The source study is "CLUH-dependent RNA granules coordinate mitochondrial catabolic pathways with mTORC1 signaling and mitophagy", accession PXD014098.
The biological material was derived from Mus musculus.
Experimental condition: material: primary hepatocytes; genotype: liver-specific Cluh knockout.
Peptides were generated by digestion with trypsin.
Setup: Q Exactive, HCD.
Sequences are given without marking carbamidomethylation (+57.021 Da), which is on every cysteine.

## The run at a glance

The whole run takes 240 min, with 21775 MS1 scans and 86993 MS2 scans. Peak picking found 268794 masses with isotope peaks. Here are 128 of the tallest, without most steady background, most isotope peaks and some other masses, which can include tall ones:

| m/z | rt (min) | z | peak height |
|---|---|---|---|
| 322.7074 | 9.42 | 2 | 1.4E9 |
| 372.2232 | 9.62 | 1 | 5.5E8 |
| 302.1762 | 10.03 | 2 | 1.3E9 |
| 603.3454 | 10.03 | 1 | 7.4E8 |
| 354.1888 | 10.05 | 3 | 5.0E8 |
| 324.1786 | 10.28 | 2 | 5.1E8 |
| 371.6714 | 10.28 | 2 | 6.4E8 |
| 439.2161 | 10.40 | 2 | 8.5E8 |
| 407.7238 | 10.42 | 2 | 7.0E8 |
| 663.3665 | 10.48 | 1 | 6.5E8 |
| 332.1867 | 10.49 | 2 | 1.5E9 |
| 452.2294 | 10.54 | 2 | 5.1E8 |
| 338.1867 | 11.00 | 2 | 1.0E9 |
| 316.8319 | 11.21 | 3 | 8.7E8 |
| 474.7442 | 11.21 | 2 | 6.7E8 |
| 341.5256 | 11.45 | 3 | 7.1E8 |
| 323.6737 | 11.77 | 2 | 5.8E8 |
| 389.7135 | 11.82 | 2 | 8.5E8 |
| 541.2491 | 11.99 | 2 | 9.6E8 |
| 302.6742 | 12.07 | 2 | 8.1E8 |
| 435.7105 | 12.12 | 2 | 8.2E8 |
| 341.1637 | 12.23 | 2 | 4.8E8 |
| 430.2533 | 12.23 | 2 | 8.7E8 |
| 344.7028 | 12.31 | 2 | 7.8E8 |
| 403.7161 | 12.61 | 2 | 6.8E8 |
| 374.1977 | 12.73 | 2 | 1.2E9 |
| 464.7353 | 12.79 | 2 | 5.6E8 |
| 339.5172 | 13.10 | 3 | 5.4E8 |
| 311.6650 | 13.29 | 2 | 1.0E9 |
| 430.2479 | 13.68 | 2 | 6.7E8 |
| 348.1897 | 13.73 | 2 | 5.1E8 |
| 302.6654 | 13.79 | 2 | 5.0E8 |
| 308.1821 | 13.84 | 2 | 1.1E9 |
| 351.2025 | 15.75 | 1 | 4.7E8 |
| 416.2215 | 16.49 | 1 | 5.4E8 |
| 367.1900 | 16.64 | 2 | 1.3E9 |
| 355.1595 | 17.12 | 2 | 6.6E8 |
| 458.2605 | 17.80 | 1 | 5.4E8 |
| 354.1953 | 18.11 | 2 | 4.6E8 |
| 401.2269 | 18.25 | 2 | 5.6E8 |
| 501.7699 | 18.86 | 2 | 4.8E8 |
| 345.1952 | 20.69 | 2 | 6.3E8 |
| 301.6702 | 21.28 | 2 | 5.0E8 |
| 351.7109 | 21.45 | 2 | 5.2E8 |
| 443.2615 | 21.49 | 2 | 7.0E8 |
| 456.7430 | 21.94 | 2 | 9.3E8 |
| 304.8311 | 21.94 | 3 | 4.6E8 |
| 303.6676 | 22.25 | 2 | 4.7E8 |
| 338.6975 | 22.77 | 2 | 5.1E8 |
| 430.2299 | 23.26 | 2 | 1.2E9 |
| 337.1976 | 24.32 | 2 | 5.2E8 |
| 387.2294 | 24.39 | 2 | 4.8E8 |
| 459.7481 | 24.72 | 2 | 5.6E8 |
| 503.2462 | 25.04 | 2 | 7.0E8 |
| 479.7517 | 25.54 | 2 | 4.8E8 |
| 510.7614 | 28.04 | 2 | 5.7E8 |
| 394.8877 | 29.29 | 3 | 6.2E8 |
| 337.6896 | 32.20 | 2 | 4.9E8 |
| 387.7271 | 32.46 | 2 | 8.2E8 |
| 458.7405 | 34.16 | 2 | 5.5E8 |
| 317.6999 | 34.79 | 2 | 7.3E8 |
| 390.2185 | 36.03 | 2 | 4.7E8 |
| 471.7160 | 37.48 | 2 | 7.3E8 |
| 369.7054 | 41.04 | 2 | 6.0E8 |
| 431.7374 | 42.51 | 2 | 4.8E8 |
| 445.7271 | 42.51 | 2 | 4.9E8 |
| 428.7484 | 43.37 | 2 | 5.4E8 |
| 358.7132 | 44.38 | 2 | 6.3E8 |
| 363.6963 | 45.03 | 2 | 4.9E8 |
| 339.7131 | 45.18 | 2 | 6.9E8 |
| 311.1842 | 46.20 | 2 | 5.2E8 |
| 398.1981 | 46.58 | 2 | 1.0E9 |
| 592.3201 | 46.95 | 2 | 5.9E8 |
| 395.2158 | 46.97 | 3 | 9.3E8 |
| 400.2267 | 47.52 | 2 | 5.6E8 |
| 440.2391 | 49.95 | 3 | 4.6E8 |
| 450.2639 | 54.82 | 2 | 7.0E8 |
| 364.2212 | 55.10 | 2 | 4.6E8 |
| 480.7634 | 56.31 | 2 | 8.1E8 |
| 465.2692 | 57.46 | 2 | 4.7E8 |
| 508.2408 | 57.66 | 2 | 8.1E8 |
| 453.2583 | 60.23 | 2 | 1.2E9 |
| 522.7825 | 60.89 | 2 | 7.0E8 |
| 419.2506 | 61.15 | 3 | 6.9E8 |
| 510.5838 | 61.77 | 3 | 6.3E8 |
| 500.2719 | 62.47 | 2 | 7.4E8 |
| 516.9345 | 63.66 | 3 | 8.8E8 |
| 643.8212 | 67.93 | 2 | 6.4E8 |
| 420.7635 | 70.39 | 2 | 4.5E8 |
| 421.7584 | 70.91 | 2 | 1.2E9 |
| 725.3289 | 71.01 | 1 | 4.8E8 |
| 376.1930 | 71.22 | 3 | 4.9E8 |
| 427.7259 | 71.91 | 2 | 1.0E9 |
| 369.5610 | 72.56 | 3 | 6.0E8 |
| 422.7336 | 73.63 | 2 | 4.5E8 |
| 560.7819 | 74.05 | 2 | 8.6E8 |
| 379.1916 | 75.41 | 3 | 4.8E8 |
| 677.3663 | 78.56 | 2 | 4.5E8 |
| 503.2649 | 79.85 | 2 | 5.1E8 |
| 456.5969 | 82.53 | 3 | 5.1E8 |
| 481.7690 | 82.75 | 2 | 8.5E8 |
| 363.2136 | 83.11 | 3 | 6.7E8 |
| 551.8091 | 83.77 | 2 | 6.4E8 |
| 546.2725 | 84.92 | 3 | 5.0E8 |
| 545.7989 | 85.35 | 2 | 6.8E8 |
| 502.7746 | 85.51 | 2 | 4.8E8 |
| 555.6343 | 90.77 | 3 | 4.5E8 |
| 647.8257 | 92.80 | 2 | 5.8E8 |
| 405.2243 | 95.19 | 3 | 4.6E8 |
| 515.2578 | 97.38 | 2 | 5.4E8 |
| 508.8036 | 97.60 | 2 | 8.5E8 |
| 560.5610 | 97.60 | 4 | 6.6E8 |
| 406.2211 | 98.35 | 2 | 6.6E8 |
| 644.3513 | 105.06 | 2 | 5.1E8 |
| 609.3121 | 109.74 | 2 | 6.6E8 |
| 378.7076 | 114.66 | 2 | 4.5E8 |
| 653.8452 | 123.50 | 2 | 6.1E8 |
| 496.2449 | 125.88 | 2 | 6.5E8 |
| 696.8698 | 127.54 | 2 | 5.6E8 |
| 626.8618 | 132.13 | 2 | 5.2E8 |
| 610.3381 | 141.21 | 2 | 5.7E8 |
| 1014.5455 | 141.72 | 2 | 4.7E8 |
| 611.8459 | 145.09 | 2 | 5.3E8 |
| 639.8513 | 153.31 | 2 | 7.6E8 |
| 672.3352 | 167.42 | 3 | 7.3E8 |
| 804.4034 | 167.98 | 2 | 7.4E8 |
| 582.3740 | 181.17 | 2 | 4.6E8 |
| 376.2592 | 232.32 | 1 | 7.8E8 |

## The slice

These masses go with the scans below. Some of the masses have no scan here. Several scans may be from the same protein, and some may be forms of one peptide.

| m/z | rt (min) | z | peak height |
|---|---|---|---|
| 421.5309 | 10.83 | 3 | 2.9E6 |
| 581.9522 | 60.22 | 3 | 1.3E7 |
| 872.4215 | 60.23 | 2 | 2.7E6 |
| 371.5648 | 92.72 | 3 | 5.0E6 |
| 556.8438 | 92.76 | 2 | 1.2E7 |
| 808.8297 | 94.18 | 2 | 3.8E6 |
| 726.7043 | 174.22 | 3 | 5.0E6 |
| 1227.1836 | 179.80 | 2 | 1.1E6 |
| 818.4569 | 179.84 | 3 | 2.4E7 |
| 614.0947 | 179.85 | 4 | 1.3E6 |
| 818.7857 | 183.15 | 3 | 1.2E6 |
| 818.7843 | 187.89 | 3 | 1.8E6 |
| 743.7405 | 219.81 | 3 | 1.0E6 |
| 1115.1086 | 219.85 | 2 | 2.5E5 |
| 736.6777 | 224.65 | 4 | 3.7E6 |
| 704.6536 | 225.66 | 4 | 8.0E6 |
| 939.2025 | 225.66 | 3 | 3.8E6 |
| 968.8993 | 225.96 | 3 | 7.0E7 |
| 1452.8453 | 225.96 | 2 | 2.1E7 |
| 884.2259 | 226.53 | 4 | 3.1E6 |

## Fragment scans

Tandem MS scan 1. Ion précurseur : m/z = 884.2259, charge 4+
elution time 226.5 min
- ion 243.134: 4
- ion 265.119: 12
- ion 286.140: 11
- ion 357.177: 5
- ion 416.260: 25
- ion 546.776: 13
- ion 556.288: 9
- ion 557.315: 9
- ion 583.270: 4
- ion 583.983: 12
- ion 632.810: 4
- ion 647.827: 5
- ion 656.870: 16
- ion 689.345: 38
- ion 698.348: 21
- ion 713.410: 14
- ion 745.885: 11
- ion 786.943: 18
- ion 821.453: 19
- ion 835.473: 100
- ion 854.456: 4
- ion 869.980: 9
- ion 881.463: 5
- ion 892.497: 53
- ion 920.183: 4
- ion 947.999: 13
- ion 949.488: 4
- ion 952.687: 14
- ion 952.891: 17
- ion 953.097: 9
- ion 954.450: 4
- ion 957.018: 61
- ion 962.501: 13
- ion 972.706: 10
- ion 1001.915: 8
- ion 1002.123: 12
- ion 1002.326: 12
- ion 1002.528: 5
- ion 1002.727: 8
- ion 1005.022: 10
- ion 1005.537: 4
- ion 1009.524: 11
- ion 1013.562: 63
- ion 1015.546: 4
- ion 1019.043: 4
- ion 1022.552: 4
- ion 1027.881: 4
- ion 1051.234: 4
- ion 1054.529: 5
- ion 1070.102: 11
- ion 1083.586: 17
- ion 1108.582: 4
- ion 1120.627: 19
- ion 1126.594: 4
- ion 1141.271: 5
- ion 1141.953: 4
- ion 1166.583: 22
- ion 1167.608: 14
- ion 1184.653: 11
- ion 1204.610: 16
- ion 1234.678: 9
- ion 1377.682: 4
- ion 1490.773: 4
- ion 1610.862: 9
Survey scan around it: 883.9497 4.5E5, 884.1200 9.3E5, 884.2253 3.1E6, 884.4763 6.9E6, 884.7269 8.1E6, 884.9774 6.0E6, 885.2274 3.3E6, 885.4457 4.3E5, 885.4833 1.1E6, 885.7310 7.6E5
Explained peaks: 416.260 y4 | 656.870 y12^2+ | 713.410 y13^2+ +L | 786.943 y14^2+ +F | 835.473 y15^2+ +P | 557.315 y15^3+ | 892.497 y16^2+ +N | 957.018 y17^2+ +E | 1013.562 y18^2+ +I | 1070.102 y19^2+ +I | 1120.627 y20^2+ +T | 1184.653 y21^2+ +Q | 1051.234 y28^3+ | 1083.586 y29^3+ +P | 286.140 b3 +LGD | 583.270 b6 +PAE | 1166.583 b11 | 647.827 b12^2+ +Q | 698.348 b13^2+ +T | 947.999 y17-H2O^2+ | 1377.682 b13-H2O | 689.345 b13-H2O^2+ | 1490.773 b14-H2O | 745.885 b14-H2O^2+ | 243.134 internal IE | 357.177 internal IEN
Interpretation: LGDPAEYAHLVQTIIENPFLNGEVIRLDGAIR
P(correct): 90%
Protein: 3-hydroxyacyl-CoA dehydrogenase type-2 (Hsd17b10, O08756)

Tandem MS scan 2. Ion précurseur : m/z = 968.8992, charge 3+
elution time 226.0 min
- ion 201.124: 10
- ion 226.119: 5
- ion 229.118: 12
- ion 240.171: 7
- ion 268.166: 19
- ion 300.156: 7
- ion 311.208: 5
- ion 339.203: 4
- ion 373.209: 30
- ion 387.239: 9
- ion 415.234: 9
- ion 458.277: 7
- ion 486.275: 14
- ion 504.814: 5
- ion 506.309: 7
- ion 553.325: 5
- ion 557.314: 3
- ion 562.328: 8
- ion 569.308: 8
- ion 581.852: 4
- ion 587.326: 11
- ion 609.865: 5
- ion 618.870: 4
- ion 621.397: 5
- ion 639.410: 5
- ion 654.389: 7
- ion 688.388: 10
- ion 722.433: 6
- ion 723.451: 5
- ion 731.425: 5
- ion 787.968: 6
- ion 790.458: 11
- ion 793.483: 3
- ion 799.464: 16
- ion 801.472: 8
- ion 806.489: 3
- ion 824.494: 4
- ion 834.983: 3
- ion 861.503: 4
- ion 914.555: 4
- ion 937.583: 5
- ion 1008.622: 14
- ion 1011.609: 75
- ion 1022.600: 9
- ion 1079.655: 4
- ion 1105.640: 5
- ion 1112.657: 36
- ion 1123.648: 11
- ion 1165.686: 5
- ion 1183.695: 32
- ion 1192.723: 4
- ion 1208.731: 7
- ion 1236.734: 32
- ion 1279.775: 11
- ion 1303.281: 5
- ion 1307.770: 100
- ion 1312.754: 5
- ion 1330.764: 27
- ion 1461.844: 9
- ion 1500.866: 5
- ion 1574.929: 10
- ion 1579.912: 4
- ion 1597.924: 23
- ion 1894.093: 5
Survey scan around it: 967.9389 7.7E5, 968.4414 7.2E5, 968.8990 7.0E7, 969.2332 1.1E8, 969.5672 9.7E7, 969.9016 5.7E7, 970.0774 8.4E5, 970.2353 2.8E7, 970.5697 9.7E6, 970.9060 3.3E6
Explained peaks: 373.209 y3 +PEK | 688.388 y6 +TTL | 801.472 y7 +L | 914.555 y8 +L | 1011.609 y9 +P | 506.309 y9^2+ | 1112.657 y10 +T | 1183.695 y11 +A | 1330.764 y12 +F | 722.433 y13^2+ +L | 1500.866 y14 +G | 1597.924 y15 +P | 799.464 y15^2+ | 834.983 y16^2+ +A | 1303.281 y25^2+ | 229.118 b2 +DL | 300.156 b3 +A | 1022.600 b10 | 1123.648 b11 +T | 562.328 b11^2+ | 1236.734 b12 +I | 618.870 b12^2+ | 1307.770 b13 +A | 654.389 b13^2+ | 1461.844 b15 +PG | 731.425 b15^2+ | 1574.929 b16 +L | 787.968 b16^2+ | 861.503 b17^2+ +F | 1894.093 b19 +AT | 1165.686 y11-H2O | 1312.754 y12-H2O | 1579.912 y15-H2O | 790.458 y15-H2O^2+ | 1105.640 b11-H2O | 553.325 b11-H2O^2+ | 609.865 b12-H2O^2+ | 201.124 a2 | 1208.731 a12 | 1279.775 a13 | 226.119 internal APG | 268.166 internal PGL | 339.203 internal IAPG | 415.234 internal PGLF | 486.275 internal PGLFA | 639.410 internal PLLTTL
Interpretation: DLAPTGIRVVTIAPGLFATPLLTTLPEK
P(correct): 99%
Protein: 3-hydroxyacyl-CoA dehydrogenase type-2 (Hsd17b10, O08756)

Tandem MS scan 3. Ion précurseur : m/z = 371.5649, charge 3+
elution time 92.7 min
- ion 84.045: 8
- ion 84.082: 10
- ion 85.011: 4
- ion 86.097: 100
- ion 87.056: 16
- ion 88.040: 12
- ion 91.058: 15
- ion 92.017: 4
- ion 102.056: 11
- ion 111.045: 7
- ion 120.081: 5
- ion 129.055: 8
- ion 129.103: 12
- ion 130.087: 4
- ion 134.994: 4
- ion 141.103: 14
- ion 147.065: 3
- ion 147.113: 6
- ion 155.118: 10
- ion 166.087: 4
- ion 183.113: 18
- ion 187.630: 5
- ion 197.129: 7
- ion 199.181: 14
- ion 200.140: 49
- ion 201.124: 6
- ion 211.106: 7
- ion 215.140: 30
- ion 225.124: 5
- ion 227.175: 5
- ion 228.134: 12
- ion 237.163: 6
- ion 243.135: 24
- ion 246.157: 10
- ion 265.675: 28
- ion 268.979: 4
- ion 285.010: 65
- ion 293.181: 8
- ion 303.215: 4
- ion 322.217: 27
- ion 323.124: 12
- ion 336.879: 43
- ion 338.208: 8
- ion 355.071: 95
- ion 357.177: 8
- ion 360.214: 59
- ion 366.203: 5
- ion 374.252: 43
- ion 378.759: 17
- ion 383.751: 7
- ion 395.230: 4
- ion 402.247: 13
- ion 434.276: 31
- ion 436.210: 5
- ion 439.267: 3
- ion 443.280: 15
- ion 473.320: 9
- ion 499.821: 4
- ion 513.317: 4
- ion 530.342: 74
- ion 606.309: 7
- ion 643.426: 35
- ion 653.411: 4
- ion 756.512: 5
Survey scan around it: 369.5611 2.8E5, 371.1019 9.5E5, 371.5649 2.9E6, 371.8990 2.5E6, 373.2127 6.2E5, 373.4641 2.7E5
Explained peaks: 147.113 y1 +K | 303.215 y2 +R | 374.252 y3 +A | 187.630 y3^2+ | 473.320 y4 +V | 237.163 y4^2+ | 530.342 y5 +G | 265.675 y5^2+ | 643.426 y6 +L | 322.217 y6^2+ | 756.512 y7 +L | 378.759 y7^2+ | 443.280 y8^2+ +E | 499.821 y9^2+ +L | 228.134 b2 +NL | 357.177 b3 +E | 129.103 y1-H2O | 130.087 y1-NH3 | 513.317 y5-NH3 | 434.276 y8-H2O^2+ | 211.106 b2-NH3 | 87.056 a1 | 200.140 a2 | 199.181 internal LL-CO | 215.140 internal LE-CO | 225.124 internal LE-H2O | 227.175 internal LL | 243.135 internal LE | 84.045 imm(E-H2O) | 84.082 imm(K-NH3) | 86.097 imm(L/I) | 102.056 imm(E)
Interpretation: NLELLGVARK
P(correct): 99%
Protein: Large ribosomal subunit protein uL18m (Mrpl18, Q9CQL5)

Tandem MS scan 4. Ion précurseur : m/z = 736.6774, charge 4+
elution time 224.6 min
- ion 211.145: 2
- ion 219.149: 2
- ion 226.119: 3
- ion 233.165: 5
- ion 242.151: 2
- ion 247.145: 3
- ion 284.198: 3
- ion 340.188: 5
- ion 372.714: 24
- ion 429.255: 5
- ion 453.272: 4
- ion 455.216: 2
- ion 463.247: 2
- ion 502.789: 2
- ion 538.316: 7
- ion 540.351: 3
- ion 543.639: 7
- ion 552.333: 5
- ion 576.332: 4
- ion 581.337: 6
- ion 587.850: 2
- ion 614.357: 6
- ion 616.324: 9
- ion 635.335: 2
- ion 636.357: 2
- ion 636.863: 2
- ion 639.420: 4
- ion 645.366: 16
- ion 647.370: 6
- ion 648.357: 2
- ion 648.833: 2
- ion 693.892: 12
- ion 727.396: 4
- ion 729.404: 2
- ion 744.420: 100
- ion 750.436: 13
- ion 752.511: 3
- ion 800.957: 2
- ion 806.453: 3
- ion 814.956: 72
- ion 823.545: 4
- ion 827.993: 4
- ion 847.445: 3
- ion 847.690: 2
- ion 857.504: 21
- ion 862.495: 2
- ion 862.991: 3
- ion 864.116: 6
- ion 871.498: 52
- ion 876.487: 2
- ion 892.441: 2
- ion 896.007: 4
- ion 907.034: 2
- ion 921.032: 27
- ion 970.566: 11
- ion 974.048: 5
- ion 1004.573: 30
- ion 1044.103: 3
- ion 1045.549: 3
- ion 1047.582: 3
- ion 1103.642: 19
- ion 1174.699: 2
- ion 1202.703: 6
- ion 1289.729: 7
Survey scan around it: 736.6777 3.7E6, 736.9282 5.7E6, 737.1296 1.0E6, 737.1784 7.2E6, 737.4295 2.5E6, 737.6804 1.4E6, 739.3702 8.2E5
Explained peaks: 463.247 y3 +CRK | 576.332 y4 +L | 647.370 y5 +A | 744.420 y6 +P | 372.714 y6^2+ | 857.504 y7 +L | 429.255 y7^2+ | 1004.573 y8 +F | 502.789 y8^2+ | 1103.642 y9 +V | 1202.703 y10 +V | 827.993 y14^2+ | 540.351 b5 | 639.420 b6 +V | 752.511 b7 +I | 823.545 b8 +A | 538.316 b10^2+ +HD | 1174.699 b11 +V | 587.850 b11^2+ | 1289.729 b12 +D | 645.366 b12^2+ | 693.892 b13^2+ +P | 750.436 b14^2+ +I | 814.956 b15^2+ +E | 543.639 b15^3+ | 871.498 b16^2+ +L | 581.337 b16^3+ | 921.032 b17^2+ +V | 614.357 b17^3+ | 970.566 b18^2+ +V | 1044.103 b19^2+ +F | 727.396 y6-NH3 | 636.357 b12-H2O^2+ | 862.495 b16-H2O^2+ | 862.991 b16-NH3^2+ | 211.145 internal PI | 219.149 internal VF-CO | 242.151 internal QL | 247.145 internal VF | 284.198 internal VIA | 340.188 internal PIE | 453.272 internal PIEL | 455.216 internal DPIE | 636.863 b12-H2O^2+ iso1
Interpretation: KAQLVVIAHDVDPIELVVFLPALCRK
P(correct): 99%
Protein: Large ribosomal subunit protein eL8 (Rpl7a, P12970)

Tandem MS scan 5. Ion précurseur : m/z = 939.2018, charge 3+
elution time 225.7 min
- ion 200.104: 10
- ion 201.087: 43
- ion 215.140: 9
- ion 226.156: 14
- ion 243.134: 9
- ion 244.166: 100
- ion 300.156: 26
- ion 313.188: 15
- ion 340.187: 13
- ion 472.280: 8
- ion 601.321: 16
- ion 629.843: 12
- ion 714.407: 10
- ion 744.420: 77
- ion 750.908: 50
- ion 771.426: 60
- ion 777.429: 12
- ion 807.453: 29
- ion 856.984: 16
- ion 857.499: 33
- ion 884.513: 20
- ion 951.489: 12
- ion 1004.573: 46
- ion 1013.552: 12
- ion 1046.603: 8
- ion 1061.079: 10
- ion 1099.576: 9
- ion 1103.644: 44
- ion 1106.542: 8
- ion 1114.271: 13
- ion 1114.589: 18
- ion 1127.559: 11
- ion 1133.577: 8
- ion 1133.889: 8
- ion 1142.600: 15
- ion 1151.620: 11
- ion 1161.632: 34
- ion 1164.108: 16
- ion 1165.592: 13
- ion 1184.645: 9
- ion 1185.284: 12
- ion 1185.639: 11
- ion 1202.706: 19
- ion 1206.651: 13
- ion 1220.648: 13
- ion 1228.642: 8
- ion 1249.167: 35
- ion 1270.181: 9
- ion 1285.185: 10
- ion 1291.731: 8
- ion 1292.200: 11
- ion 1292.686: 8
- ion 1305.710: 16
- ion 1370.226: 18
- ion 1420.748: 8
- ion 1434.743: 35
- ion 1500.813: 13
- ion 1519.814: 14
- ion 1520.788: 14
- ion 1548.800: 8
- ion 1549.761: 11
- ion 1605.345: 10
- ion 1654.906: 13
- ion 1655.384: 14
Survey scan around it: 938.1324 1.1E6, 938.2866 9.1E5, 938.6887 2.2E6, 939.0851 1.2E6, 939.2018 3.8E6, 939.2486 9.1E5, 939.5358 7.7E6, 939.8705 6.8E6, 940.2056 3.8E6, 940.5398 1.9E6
Against scan 4, the neutral mass is about 128.10 Da lighter. Shared peaks include scan 4's y6, y7, y8, y9 and y10. Shifted by that mass, divided by the ion's charge: that scan's b11 to 1046.603 (b10 here), b12 to 1161.632 (b11 here), b13^2+ to 629.843 (b12^2+ here), b15^2+ to 750.908 (b14^2+ here), b16^2+ to 807.453 (b15^2+ here).
Explained peaks: 744.420 y6 | 857.499 y7 +L | 1004.573 y8 +F | 1103.644 y9 +V | 1202.706 y10 +V | 1061.079 y18^2+ | 200.104 b2 +AQ | 313.188 b3 +L | 1046.603 b10 | 1161.632 b11 +D | 629.843 b12^2+ +P | 1500.813 b14 +IE | 750.908 b14^2+ | 807.453 b15^2+ +L | 856.984 b16^2+ +V | 714.407 y12-NH3^2+ | 340.187 internal PIE
Interpretation: AQLVVIAHDVDPIELVVFLPALCRK
P(correct): 99%
Protein: Large ribosomal subunit protein eL8 (Rpl7a, P12970)

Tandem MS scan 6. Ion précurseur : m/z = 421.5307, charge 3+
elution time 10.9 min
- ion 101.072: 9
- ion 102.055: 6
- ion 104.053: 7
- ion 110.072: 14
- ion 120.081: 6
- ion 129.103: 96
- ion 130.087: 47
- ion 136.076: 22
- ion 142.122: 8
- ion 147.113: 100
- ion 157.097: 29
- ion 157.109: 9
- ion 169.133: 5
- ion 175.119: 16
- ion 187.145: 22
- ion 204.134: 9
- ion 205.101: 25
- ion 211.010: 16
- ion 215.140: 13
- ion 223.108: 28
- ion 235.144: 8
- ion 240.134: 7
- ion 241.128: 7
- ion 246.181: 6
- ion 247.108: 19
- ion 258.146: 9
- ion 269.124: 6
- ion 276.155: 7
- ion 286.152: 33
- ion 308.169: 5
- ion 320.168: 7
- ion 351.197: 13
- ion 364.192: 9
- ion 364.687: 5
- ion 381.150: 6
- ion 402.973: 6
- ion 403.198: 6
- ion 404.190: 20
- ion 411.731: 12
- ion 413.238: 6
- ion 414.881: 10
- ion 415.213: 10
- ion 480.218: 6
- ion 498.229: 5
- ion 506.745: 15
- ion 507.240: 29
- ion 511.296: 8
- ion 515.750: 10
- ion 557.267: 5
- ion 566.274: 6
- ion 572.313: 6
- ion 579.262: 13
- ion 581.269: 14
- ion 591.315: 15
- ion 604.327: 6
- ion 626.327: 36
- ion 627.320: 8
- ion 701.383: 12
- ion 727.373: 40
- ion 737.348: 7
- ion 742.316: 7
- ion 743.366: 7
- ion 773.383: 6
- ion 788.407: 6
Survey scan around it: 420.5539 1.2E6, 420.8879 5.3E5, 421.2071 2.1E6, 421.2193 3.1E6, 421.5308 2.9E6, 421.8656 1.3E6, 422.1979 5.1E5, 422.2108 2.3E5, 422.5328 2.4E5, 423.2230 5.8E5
Explained peaks: 258.146 y4^2+ | 572.313 y5 +G | 773.383 y7 +NS | 515.750 y9^2+ +QE | 581.269 y10^2+ +M | 506.745 y9-H2O^2+ | 507.240 y9-NH3^2+ | 205.101 a2 | 101.072 imm(Q) | 102.055 imm(E) | 104.053 imm(M)
Interpretation: TMQENSGPRKD
P(correct): 90%
Protein: Complement C1s-1 subcomponent (C1s1, Q8CG14) (or a close relative)

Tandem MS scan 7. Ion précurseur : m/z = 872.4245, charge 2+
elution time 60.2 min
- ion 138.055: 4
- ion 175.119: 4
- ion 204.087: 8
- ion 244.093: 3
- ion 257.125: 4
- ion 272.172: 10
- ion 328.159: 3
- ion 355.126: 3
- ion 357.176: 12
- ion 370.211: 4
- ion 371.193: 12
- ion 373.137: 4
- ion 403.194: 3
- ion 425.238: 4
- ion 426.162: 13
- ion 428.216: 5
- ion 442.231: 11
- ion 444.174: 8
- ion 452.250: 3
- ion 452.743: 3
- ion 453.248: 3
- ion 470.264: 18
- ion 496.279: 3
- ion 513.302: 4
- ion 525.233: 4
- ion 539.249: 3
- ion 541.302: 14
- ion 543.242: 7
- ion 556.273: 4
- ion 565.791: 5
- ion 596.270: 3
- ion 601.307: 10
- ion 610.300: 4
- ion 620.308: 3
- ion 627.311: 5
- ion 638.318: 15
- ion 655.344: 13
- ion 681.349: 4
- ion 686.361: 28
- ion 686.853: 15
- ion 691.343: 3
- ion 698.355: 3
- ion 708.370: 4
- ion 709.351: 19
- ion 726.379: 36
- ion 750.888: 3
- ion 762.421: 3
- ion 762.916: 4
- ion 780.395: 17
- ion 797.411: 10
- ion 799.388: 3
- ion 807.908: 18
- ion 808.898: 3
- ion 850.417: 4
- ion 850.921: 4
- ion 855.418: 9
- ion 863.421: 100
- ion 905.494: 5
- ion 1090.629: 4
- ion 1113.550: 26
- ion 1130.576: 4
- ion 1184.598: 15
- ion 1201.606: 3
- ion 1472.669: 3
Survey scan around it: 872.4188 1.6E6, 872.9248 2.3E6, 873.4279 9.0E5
Explained peaks: 175.119 y1 +R | 272.172 y2 +P | 452.743 y7^2+ | 1130.576 y9 +PE | 565.791 y9^2+ | 1201.606 y10 +A | 601.307 y10^2+ | 686.361 y12^2+ +AV | 750.888 y13^2+ +E | 807.908 y14^2+ +N | 244.093 b2 +EN | 373.137 b3 +E | 444.174 b4 +A | 543.242 b5 +V | 1472.669 b13 | 1113.550 y9-NH3 | 1184.598 y10-NH3 | 799.388 y14-NH3^2+ | 355.126 b3-H2O | 426.162 b4-H2O | 525.233 b5-H2O | 596.270 b6-H2O | 863.421 p-H2O^2+ | 371.193 internal EAVA | 453.248 y7^2+ iso1
Interpretation: ENEAVAPEFTNRNPR
P(correct): 99%
Protein: Large ribosomal subunit protein uL18m (Mrpl18, Q9CQL5)

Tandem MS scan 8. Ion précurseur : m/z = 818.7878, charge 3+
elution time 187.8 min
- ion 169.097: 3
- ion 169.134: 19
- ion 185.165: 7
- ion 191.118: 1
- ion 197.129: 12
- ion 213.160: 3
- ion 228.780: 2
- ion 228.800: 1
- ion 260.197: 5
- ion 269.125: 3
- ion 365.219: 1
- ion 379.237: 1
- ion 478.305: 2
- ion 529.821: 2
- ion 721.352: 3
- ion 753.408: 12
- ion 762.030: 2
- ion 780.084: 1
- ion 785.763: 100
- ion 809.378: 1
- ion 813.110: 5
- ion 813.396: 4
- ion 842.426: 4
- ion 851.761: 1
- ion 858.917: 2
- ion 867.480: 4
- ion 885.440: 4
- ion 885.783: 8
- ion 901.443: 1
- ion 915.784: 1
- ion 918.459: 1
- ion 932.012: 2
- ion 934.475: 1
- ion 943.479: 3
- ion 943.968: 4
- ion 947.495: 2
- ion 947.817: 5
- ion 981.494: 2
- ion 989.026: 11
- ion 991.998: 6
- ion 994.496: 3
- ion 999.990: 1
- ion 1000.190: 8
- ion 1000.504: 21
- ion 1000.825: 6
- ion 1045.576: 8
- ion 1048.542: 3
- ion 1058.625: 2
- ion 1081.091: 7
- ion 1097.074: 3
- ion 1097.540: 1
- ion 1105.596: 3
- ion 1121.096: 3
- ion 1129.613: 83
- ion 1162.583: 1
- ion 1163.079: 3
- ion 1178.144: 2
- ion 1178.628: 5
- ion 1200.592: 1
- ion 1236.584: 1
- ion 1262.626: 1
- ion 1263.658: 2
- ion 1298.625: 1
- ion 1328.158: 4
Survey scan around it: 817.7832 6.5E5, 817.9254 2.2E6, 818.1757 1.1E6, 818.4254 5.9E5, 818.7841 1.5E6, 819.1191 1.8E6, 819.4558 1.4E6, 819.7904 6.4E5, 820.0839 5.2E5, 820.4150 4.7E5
Explained peaks: 260.197 y2 +LK | 1058.625 y9 | 529.821 y9^2+ | 867.480 y15^2+ | 932.012 y16^2+ +Q[Deamidated] | 989.026 y17^2+ +N | 1045.576 y18^2+ +I | 1081.091 y19^2+ +A | 1129.613 y20^2+ +P | 753.408 y20^3+ | 1178.144 y21^2+ +P | 785.763 y21^3+ | 197.129 b2 +VP | 365.219 b4 +PA | 478.305 b5 +I | 1121.096 y20-NH3^2+ | 1263.658 b12-H2O | 918.459 b17-NH3^2+ | 169.134 a2 | 813.110 p-NH3^3+ | 379.237 internal PPAI
Interpretation: VPPAINQ[Deamidated]FTQALDRQTATQLLK
P(correct): 55%
Other possibilities: VPPAINQFTQ[Deamidated]ALDRQTATQLLK (15%); VPPAIN[Deamidated]QFTQALDRQTATQLLK (10%)
Protein: Large ribosomal subunit protein eL8 (Rpl7a, P12970)

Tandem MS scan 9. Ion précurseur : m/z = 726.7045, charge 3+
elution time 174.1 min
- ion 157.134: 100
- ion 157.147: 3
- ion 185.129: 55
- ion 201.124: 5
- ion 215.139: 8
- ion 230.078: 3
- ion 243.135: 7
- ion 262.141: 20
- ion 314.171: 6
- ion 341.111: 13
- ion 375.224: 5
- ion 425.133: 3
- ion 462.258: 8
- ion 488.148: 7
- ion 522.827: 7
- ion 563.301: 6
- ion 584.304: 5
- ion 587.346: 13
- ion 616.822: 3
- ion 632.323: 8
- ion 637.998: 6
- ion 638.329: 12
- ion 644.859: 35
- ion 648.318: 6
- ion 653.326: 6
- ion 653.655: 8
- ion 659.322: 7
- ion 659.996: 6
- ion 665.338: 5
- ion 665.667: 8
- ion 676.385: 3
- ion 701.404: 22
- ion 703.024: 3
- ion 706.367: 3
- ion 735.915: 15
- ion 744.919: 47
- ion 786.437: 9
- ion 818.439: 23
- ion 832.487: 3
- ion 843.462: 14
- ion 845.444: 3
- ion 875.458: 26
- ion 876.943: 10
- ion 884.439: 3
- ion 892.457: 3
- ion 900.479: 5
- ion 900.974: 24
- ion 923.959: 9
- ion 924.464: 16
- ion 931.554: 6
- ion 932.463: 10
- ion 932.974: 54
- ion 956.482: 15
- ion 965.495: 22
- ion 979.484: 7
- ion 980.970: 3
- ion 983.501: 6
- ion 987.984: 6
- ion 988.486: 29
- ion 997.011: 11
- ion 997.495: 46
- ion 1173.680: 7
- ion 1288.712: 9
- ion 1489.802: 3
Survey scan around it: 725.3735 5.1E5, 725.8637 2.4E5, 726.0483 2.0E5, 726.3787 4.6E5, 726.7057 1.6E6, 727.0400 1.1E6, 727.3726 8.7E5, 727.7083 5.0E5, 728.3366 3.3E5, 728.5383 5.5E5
Explained peaks: no assignments
Interpretation: not identified
Seems to contain ions of: ALENNM[Oxidation]SLDEIVRLTSIDK [z=3] - 185.129 b2 | 262.141 y2 | 314.171 b3 | 375.224 y3 | 462.258 y4 | 563.301 y5 | 676.385 y6 | 832.487 y7 | 931.554 y8 | 1173.680 y10 | 1288.712 y11

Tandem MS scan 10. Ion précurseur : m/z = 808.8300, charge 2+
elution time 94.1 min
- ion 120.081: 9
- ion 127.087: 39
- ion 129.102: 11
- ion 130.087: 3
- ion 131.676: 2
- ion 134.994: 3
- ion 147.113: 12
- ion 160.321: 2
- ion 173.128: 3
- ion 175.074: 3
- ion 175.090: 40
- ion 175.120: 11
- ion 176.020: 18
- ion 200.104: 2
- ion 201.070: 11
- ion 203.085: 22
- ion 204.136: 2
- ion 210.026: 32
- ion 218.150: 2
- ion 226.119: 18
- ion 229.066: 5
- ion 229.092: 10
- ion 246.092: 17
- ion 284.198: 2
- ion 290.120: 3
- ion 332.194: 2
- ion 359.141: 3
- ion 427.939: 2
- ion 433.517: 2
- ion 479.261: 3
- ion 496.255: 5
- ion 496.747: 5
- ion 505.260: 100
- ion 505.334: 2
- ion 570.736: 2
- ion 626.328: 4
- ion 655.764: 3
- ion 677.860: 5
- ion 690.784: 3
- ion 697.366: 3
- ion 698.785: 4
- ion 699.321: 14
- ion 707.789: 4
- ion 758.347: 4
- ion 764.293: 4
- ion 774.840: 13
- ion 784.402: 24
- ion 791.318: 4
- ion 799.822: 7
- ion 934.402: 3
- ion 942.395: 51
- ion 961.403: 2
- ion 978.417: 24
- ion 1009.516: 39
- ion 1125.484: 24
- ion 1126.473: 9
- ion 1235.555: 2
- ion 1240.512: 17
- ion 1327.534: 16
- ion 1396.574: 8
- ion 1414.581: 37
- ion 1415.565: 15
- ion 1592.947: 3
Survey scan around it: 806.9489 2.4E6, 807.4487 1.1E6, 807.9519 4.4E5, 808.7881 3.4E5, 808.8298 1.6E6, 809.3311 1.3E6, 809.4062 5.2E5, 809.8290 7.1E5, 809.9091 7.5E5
Explained peaks: no assignments
Interpretation: not identified

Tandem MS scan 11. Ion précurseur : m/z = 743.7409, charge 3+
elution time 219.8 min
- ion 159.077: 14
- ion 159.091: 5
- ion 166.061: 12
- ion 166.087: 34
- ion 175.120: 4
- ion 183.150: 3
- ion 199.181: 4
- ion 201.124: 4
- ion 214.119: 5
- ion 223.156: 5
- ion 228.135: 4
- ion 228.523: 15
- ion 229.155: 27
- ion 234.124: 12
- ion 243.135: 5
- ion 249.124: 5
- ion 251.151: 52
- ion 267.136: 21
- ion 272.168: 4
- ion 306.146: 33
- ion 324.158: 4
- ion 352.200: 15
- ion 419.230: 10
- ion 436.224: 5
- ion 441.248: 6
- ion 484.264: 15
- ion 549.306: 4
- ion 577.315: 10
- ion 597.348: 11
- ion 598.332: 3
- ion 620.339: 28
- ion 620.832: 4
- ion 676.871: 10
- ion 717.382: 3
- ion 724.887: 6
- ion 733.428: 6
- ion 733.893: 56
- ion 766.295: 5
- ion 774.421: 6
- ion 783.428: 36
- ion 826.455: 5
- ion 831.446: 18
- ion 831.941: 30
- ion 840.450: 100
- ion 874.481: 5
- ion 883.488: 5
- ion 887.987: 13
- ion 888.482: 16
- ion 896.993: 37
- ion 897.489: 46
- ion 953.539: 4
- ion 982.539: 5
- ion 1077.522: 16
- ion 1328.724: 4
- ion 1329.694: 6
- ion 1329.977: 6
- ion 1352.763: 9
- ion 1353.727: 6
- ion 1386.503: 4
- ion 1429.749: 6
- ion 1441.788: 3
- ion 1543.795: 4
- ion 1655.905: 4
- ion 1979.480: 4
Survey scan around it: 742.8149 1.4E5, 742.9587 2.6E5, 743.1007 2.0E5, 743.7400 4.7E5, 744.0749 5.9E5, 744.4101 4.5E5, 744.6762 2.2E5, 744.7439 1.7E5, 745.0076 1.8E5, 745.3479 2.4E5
Explained peaks: 166.087 y1 +F | 267.136 y2 +T | 324.158 y3 +G | 251.151 b2 +IH | 352.200 b3 +T | 676.871 b11^2+ | 733.893 b12^2+ +N | 783.428 b13^2+ +V | 840.450 b14^2+ +N | 896.993 b15^2+ +L | 953.539 b16^2+ +I | 249.124 y2-H2O | 306.146 y3-H2O | 419.230 y4-H2O | 724.887 b12-H2O^2+ | 774.421 b13-H2O^2+ | 831.446 b14-H2O^2+ | 831.941 b14-NH3^2+ | 887.987 b15-H2O^2+ | 888.482 b15-NH3^2+ | 223.156 a2 | 159.077 internal GT | 214.119 internal NV | 228.135 internal IN | 243.135 internal LE | 441.248 internal INVN | 897.489 b15^2+ iso1
Interpretation: IHTLEDFQRVINVNLIGTF
P(correct): 99%
Protein: 3-hydroxyacyl-CoA dehydrogenase type-2 (Hsd17b10, O08756)

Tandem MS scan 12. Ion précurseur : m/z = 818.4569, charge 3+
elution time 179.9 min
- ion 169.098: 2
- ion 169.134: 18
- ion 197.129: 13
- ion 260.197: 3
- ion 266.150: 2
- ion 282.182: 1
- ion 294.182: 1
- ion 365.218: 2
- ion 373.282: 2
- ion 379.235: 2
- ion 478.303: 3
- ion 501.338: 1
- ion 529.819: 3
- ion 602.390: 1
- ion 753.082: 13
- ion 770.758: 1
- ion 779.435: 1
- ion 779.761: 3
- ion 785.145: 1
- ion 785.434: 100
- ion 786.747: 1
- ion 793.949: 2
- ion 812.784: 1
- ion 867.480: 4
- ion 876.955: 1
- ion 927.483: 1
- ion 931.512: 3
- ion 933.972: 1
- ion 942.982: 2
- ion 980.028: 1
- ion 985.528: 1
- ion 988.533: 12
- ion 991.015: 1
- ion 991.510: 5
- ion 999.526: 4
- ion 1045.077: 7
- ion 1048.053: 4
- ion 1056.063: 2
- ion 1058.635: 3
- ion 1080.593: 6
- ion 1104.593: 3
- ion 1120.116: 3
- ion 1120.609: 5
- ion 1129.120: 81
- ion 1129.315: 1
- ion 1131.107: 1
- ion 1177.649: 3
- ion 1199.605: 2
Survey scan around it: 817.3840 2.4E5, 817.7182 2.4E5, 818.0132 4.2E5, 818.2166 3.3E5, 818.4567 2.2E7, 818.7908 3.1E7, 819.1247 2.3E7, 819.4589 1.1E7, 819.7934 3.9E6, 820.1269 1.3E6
Explained peaks: 260.197 y2 +LK | 373.282 y3 +L | 501.338 y4 +Q | 602.390 y5 +T | 1058.635 y9 | 529.819 y9^2+ | 793.949 y14^2+ | 931.512 y16^2+ +QF | 988.533 y17^2+ +N | 1045.077 y18^2+ +I | 1080.593 y19^2+ +A | 1129.120 y20^2+ +P | 753.082 y20^3+ | 1177.649 y21^2+ +P | 197.129 b2 +VP | 294.182 b3 +P | 365.218 b4 +A | 478.303 b5 +I | 867.480 b8 +NQF | 785.434 y14-NH3^2+ | 980.028 y17-NH3^2+ | 1120.116 y20-H2O^2+ | 1120.609 y20-NH3^2+ | 169.134 a2 | 812.784 p-NH3^3+ | 169.098 internal PA | 266.150 internal PPA | 282.182 internal PAI | 379.235 internal PPAI
Interpretation: VPPAINQFTQALDRQTATQLLK
P(correct): 99%
Protein: Large ribosomal subunit protein eL8 (Rpl7a, P12970)

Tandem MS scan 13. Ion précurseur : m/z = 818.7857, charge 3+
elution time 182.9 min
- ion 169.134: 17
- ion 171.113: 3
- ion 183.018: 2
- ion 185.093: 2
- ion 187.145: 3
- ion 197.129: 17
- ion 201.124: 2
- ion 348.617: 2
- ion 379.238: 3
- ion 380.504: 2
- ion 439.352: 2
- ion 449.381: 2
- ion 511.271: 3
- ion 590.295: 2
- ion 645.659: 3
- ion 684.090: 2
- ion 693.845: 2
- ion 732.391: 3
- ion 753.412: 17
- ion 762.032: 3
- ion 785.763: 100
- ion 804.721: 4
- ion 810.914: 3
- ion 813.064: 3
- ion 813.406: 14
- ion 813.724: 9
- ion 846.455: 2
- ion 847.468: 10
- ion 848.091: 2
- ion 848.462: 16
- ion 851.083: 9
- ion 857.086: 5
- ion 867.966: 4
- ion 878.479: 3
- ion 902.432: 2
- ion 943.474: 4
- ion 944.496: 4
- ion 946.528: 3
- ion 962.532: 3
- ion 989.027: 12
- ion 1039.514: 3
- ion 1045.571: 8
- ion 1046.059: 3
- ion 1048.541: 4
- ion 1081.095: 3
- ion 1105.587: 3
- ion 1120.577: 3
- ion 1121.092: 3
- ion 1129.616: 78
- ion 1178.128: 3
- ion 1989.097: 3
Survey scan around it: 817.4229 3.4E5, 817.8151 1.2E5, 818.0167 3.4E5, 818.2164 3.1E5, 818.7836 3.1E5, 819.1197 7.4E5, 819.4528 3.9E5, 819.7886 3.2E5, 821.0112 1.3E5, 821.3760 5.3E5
Explained peaks: 187.145 y3^2+ +LLK | 867.966 y15^2+ | 989.027 y17^2+ +NQ | 1045.571 y18^2+ +I | 1081.095 y19^2+ +A | 1129.616 y20^2+ +P | 753.412 y20^3+ | 1178.128 y21^2+ +P | 785.763 y21^3+ | 197.129 b2 +VP | 1121.092 y20-NH3^2+ | 169.134 a2 | 379.238 internal PPAI
Interpretation: VPPAINQFTQALDRQTATQ[Deamidated]LLK
P(correct): 25%
Other possibilities: VPPAINQFTQALDRQ[Deamidated]TATQLLK (25%); VPPAINQFTQ[Deamidated]ALDRQTATQLLK (25%)
Protein: Large ribosomal subunit protein eL8 (Rpl7a, P12970), if the peptide is right

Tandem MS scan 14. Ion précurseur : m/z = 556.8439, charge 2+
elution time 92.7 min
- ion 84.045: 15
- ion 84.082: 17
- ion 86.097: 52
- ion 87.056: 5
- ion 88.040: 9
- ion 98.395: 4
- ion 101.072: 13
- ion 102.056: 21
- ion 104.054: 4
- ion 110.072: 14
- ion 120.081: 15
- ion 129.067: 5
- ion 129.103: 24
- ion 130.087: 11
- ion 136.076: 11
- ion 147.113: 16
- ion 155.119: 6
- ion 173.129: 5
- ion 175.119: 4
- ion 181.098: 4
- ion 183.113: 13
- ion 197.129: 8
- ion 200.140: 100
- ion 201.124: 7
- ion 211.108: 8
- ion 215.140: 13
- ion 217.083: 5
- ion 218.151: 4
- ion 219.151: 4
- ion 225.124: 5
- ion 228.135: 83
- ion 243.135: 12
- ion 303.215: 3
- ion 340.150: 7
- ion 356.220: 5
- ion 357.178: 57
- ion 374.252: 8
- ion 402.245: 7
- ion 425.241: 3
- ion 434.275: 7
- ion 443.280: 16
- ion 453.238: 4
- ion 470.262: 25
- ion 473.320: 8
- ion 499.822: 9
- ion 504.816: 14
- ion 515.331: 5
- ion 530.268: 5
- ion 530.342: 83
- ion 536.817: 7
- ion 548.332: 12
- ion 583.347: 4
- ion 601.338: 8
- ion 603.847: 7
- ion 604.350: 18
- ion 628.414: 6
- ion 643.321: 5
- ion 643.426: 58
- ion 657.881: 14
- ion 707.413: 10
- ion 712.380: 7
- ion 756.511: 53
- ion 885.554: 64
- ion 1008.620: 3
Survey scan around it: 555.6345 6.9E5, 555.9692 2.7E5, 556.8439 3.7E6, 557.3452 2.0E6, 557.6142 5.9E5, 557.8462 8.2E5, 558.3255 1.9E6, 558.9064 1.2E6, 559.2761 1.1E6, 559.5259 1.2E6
The same neutral mass as scan 3, at another charge and at about the same time. The peaks in common include scan 3's y2, y3, y4, y5, y6, y7, y8^2+ and y9^2+.
Explained peaks: 147.113 y1 +K | 303.215 y2 +R | 374.252 y3 +A | 473.320 y4 +V | 530.342 y5 +G | 643.426 y6 +L | 756.511 y7 +L | 885.554 y8 +E | 443.280 y8^2+ | 499.822 y9^2+ +L | 228.135 b2 +NL | 357.178 b3 +E | 470.262 b4 +L | 583.347 b5 +L | 129.103 y1-H2O | 130.087 y1-NH3 | 434.275 y8-H2O^2+ | 211.108 b2-NH3 | 340.150 b3-NH3 | 453.238 b4-NH3 | 87.056 a1 | 200.140 a2 | 548.332 p-NH3^2+ | 215.140 internal LE-CO | 225.124 internal LE-H2O | 243.135 internal LE | 356.220 internal LEL | 84.045 imm(E-H2O) | 84.082 imm(K-NH3) | 86.097 imm(L/I) | 102.056 imm(E)
Interpretation: NLELLGVARK
P(correct): 99%
Protein: Large ribosomal subunit protein uL18m (Mrpl18, Q9CQL5)

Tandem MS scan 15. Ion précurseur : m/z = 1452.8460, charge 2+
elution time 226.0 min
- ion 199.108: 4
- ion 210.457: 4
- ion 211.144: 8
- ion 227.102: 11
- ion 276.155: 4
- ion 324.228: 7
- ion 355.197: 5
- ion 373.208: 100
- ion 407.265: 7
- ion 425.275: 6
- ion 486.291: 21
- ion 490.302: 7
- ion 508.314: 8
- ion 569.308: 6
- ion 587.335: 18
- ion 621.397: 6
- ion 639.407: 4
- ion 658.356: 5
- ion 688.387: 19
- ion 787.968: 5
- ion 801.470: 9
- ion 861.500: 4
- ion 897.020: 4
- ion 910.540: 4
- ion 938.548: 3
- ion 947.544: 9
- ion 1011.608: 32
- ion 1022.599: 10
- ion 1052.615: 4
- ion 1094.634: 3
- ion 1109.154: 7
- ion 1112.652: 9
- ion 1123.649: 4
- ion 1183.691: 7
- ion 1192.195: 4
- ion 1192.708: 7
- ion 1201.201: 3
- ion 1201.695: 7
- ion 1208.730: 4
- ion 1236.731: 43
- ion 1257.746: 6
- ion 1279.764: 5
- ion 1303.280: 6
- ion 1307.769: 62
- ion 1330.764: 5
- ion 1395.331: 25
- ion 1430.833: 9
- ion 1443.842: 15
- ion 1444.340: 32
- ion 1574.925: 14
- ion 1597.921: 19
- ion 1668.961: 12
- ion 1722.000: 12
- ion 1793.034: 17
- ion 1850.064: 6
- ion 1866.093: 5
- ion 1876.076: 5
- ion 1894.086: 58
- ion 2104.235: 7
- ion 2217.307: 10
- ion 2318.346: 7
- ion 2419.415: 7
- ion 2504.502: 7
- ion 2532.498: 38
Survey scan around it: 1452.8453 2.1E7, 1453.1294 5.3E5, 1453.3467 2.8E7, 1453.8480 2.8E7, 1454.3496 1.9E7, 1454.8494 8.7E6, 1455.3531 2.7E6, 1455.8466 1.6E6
The same neutral mass as scan 2, at another charge and at about the same time. Recurring here: that scan's y6, y7, y9, y10, y11, y12, y15 and y25^2+.
Explained peaks: 276.155 y2 +EK | 373.208 y3 +P | 486.291 y4 +L | 587.335 y5 +T | 688.387 y6 +T | 801.470 y7 +L | 1011.608 y9 +PL | 1112.652 y10 +T | 1183.691 y11 +A | 1330.764 y12 +F | 1443.842 y13 +L | 1597.921 y15 +PG | 1668.961 y16 +A | 1303.280 y25^2+ | 1395.331 y27^2+ +LA | 1022.599 b10 | 1123.649 b11 +T | 1236.731 b12 +I | 1307.769 b13 +A | 1574.925 b16 +PGL | 787.968 b16^2+ | 1722.000 b17 +F | 861.500 b17^2+ | 1793.034 b18 +A | 897.020 b18^2+ | 1894.086 b19 +T | 947.544 b19^2+ | 2104.235 b21 +PL | 1052.615 b21^2+ | 2217.307 b22 +L | 1109.154 b22^2+ | 2318.346 b23 +T | 2419.415 b24 +T | 2532.498 b25 +L | 355.197 y3-H2O | 1876.076 b19-H2O | 938.548 b19-H2O^2+ | 1201.201 b24-H2O^2+ | 1201.695 b24-NH3^2+ | 1257.746 b25-H2O^2+ | 1208.730 a12 | 1866.093 a19 | 2504.502 a25 | 1444.340 p-NH3^2+ | 199.108 internal PT | 211.144 internal PL | 227.102 internal PE | 324.228 internal PLL | 425.275 internal TPLL | 639.407 internal PLLTTL
Interpretation: DLAPTGIRVVTIAPGLFATPLLTTLPEK
P(correct): 99%
Protein: 3-hydroxyacyl-CoA dehydrogenase type-2 (Hsd17b10, O08756)

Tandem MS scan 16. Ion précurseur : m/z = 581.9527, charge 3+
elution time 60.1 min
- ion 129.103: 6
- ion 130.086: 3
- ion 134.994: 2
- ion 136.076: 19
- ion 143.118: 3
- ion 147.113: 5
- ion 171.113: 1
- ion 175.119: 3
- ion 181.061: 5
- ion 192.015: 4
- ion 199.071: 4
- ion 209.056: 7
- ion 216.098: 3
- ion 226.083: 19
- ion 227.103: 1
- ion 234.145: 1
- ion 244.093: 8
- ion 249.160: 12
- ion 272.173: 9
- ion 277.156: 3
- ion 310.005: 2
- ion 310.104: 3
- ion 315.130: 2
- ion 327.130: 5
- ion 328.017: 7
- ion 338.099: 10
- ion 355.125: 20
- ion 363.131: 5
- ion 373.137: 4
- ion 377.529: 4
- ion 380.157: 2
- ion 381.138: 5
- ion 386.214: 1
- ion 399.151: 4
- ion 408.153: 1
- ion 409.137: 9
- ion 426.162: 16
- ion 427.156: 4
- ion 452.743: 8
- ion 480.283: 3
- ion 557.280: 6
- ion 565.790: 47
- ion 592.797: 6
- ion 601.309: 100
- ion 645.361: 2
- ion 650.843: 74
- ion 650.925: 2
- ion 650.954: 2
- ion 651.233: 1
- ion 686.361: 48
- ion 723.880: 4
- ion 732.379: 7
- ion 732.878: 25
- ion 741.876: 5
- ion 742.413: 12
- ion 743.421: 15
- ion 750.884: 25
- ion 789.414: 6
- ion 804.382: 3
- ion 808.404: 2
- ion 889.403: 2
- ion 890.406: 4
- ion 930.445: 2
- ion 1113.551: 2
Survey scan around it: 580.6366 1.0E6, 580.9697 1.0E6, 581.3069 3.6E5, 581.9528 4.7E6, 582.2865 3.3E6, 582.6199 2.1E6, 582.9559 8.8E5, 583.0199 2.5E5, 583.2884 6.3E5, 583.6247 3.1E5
The same neutral mass as scan 7, at another charge and at about the same time. The peaks in common include scan 7's b3, y1, y2, y7^2+, y9^2+, y10^2+, y12^2+ and y13^2+.
Explained peaks: 175.119 y1 +R | 272.173 y2 +P | 386.214 y3 +N | 452.743 y7^2+ | 565.790 y9^2+ +PE | 601.309 y10^2+ +A | 650.843 y11^2+ +V | 686.361 y12^2+ +A | 750.884 y13^2+ +E | 244.093 b2 +EN | 373.137 b3 +E | 1113.551 y9-NH3 | 557.280 y9-NH3^2+ | 592.797 y10-NH3^2+ | 741.876 y13-H2O^2+ | 226.083 b2-H2O | 355.125 b3-H2O | 426.162 b4-H2O | 216.098 a2 | 143.118 internal AV-CO | 171.113 internal AV | 227.103 internal PE | 315.130 internal NEA
Interpretation: ENEAVAPEFTNRNPR
P(correct): 99%
Protein: Large ribosomal subunit protein uL18m (Mrpl18, Q9CQL5)

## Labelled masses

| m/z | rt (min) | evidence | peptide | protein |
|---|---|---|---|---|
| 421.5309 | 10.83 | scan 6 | TMQENSGPRKD | C1s1 (or a close relative) |
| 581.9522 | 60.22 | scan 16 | ENEAVAPEFTNRNPR | Mrpl18 |
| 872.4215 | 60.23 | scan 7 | ENEAVAPEFTNRNPR | Mrpl18 |
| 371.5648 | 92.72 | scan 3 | NLELLGVARK | Mrpl18 |
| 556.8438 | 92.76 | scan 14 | NLELLGVARK | Mrpl18 |
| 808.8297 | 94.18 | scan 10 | no label | - |
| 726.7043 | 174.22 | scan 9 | no label | - |
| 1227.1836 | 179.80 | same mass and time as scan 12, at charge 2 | VPPAINQFTQALDRQTATQLLK | Rpl7a |
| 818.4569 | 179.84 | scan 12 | VPPAINQFTQALDRQTATQLLK | Rpl7a |
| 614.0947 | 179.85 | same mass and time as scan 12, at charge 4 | VPPAINQFTQALDRQTATQLLK | Rpl7a |
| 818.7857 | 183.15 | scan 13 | VPPAINQFTQALDRQTATQ[Deamidated]LLK (only a guess) | Rpl7a, if the peptide is right |
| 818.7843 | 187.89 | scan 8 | VPPAINQ[Deamidated]FTQALDRQTATQLLK (site uncertain) | Rpl7a |
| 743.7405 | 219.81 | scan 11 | IHTLEDFQRVINVNLIGTF | Hsd17b10 |
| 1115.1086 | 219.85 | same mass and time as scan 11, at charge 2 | IHTLEDFQRVINVNLIGTF | Hsd17b10 |
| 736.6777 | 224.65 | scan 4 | KAQLVVIAHDVDPIELVVFLPALCRK | Rpl7a |
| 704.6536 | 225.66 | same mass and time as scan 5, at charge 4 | AQLVVIAHDVDPIELVVFLPALCRK | Rpl7a |
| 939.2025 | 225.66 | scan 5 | AQLVVIAHDVDPIELVVFLPALCRK | Rpl7a |
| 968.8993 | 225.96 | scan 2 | DLAPTGIRVVTIAPGLFATPLLTTLPEK | Hsd17b10 |
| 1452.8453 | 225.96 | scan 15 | DLAPTGIRVVTIAPGLFATPLLTTLPEK | Hsd17b10 |
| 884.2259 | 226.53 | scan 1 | LGDPAEYAHLVQTIIENPFLNGEVIRLDGAIR | Hsd17b10 |

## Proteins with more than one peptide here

- Scans 1, 2, 11 and 15: 3 peptides of 3-hydroxyacyl-CoA dehydrogenase type-2 (Hsd17b10, O08756). These scans cover residues 108-126, 185-212 and 227-258 of its 261 residues.
- Scans 3, 7, 14 and 16: 2 peptides of Large ribosomal subunit protein uL18m (Mrpl18, Q9CQL5). These scans cover residues 40-64 of its 180 residues.
- Scans 4, 5, 8 and 12: 3 peptides of Large ribosomal subunit protein eL8 (Rpl7a, P12970). These scans cover residues 76-97 and 151-176 of its 266 residues. Scan 13 may belong here too.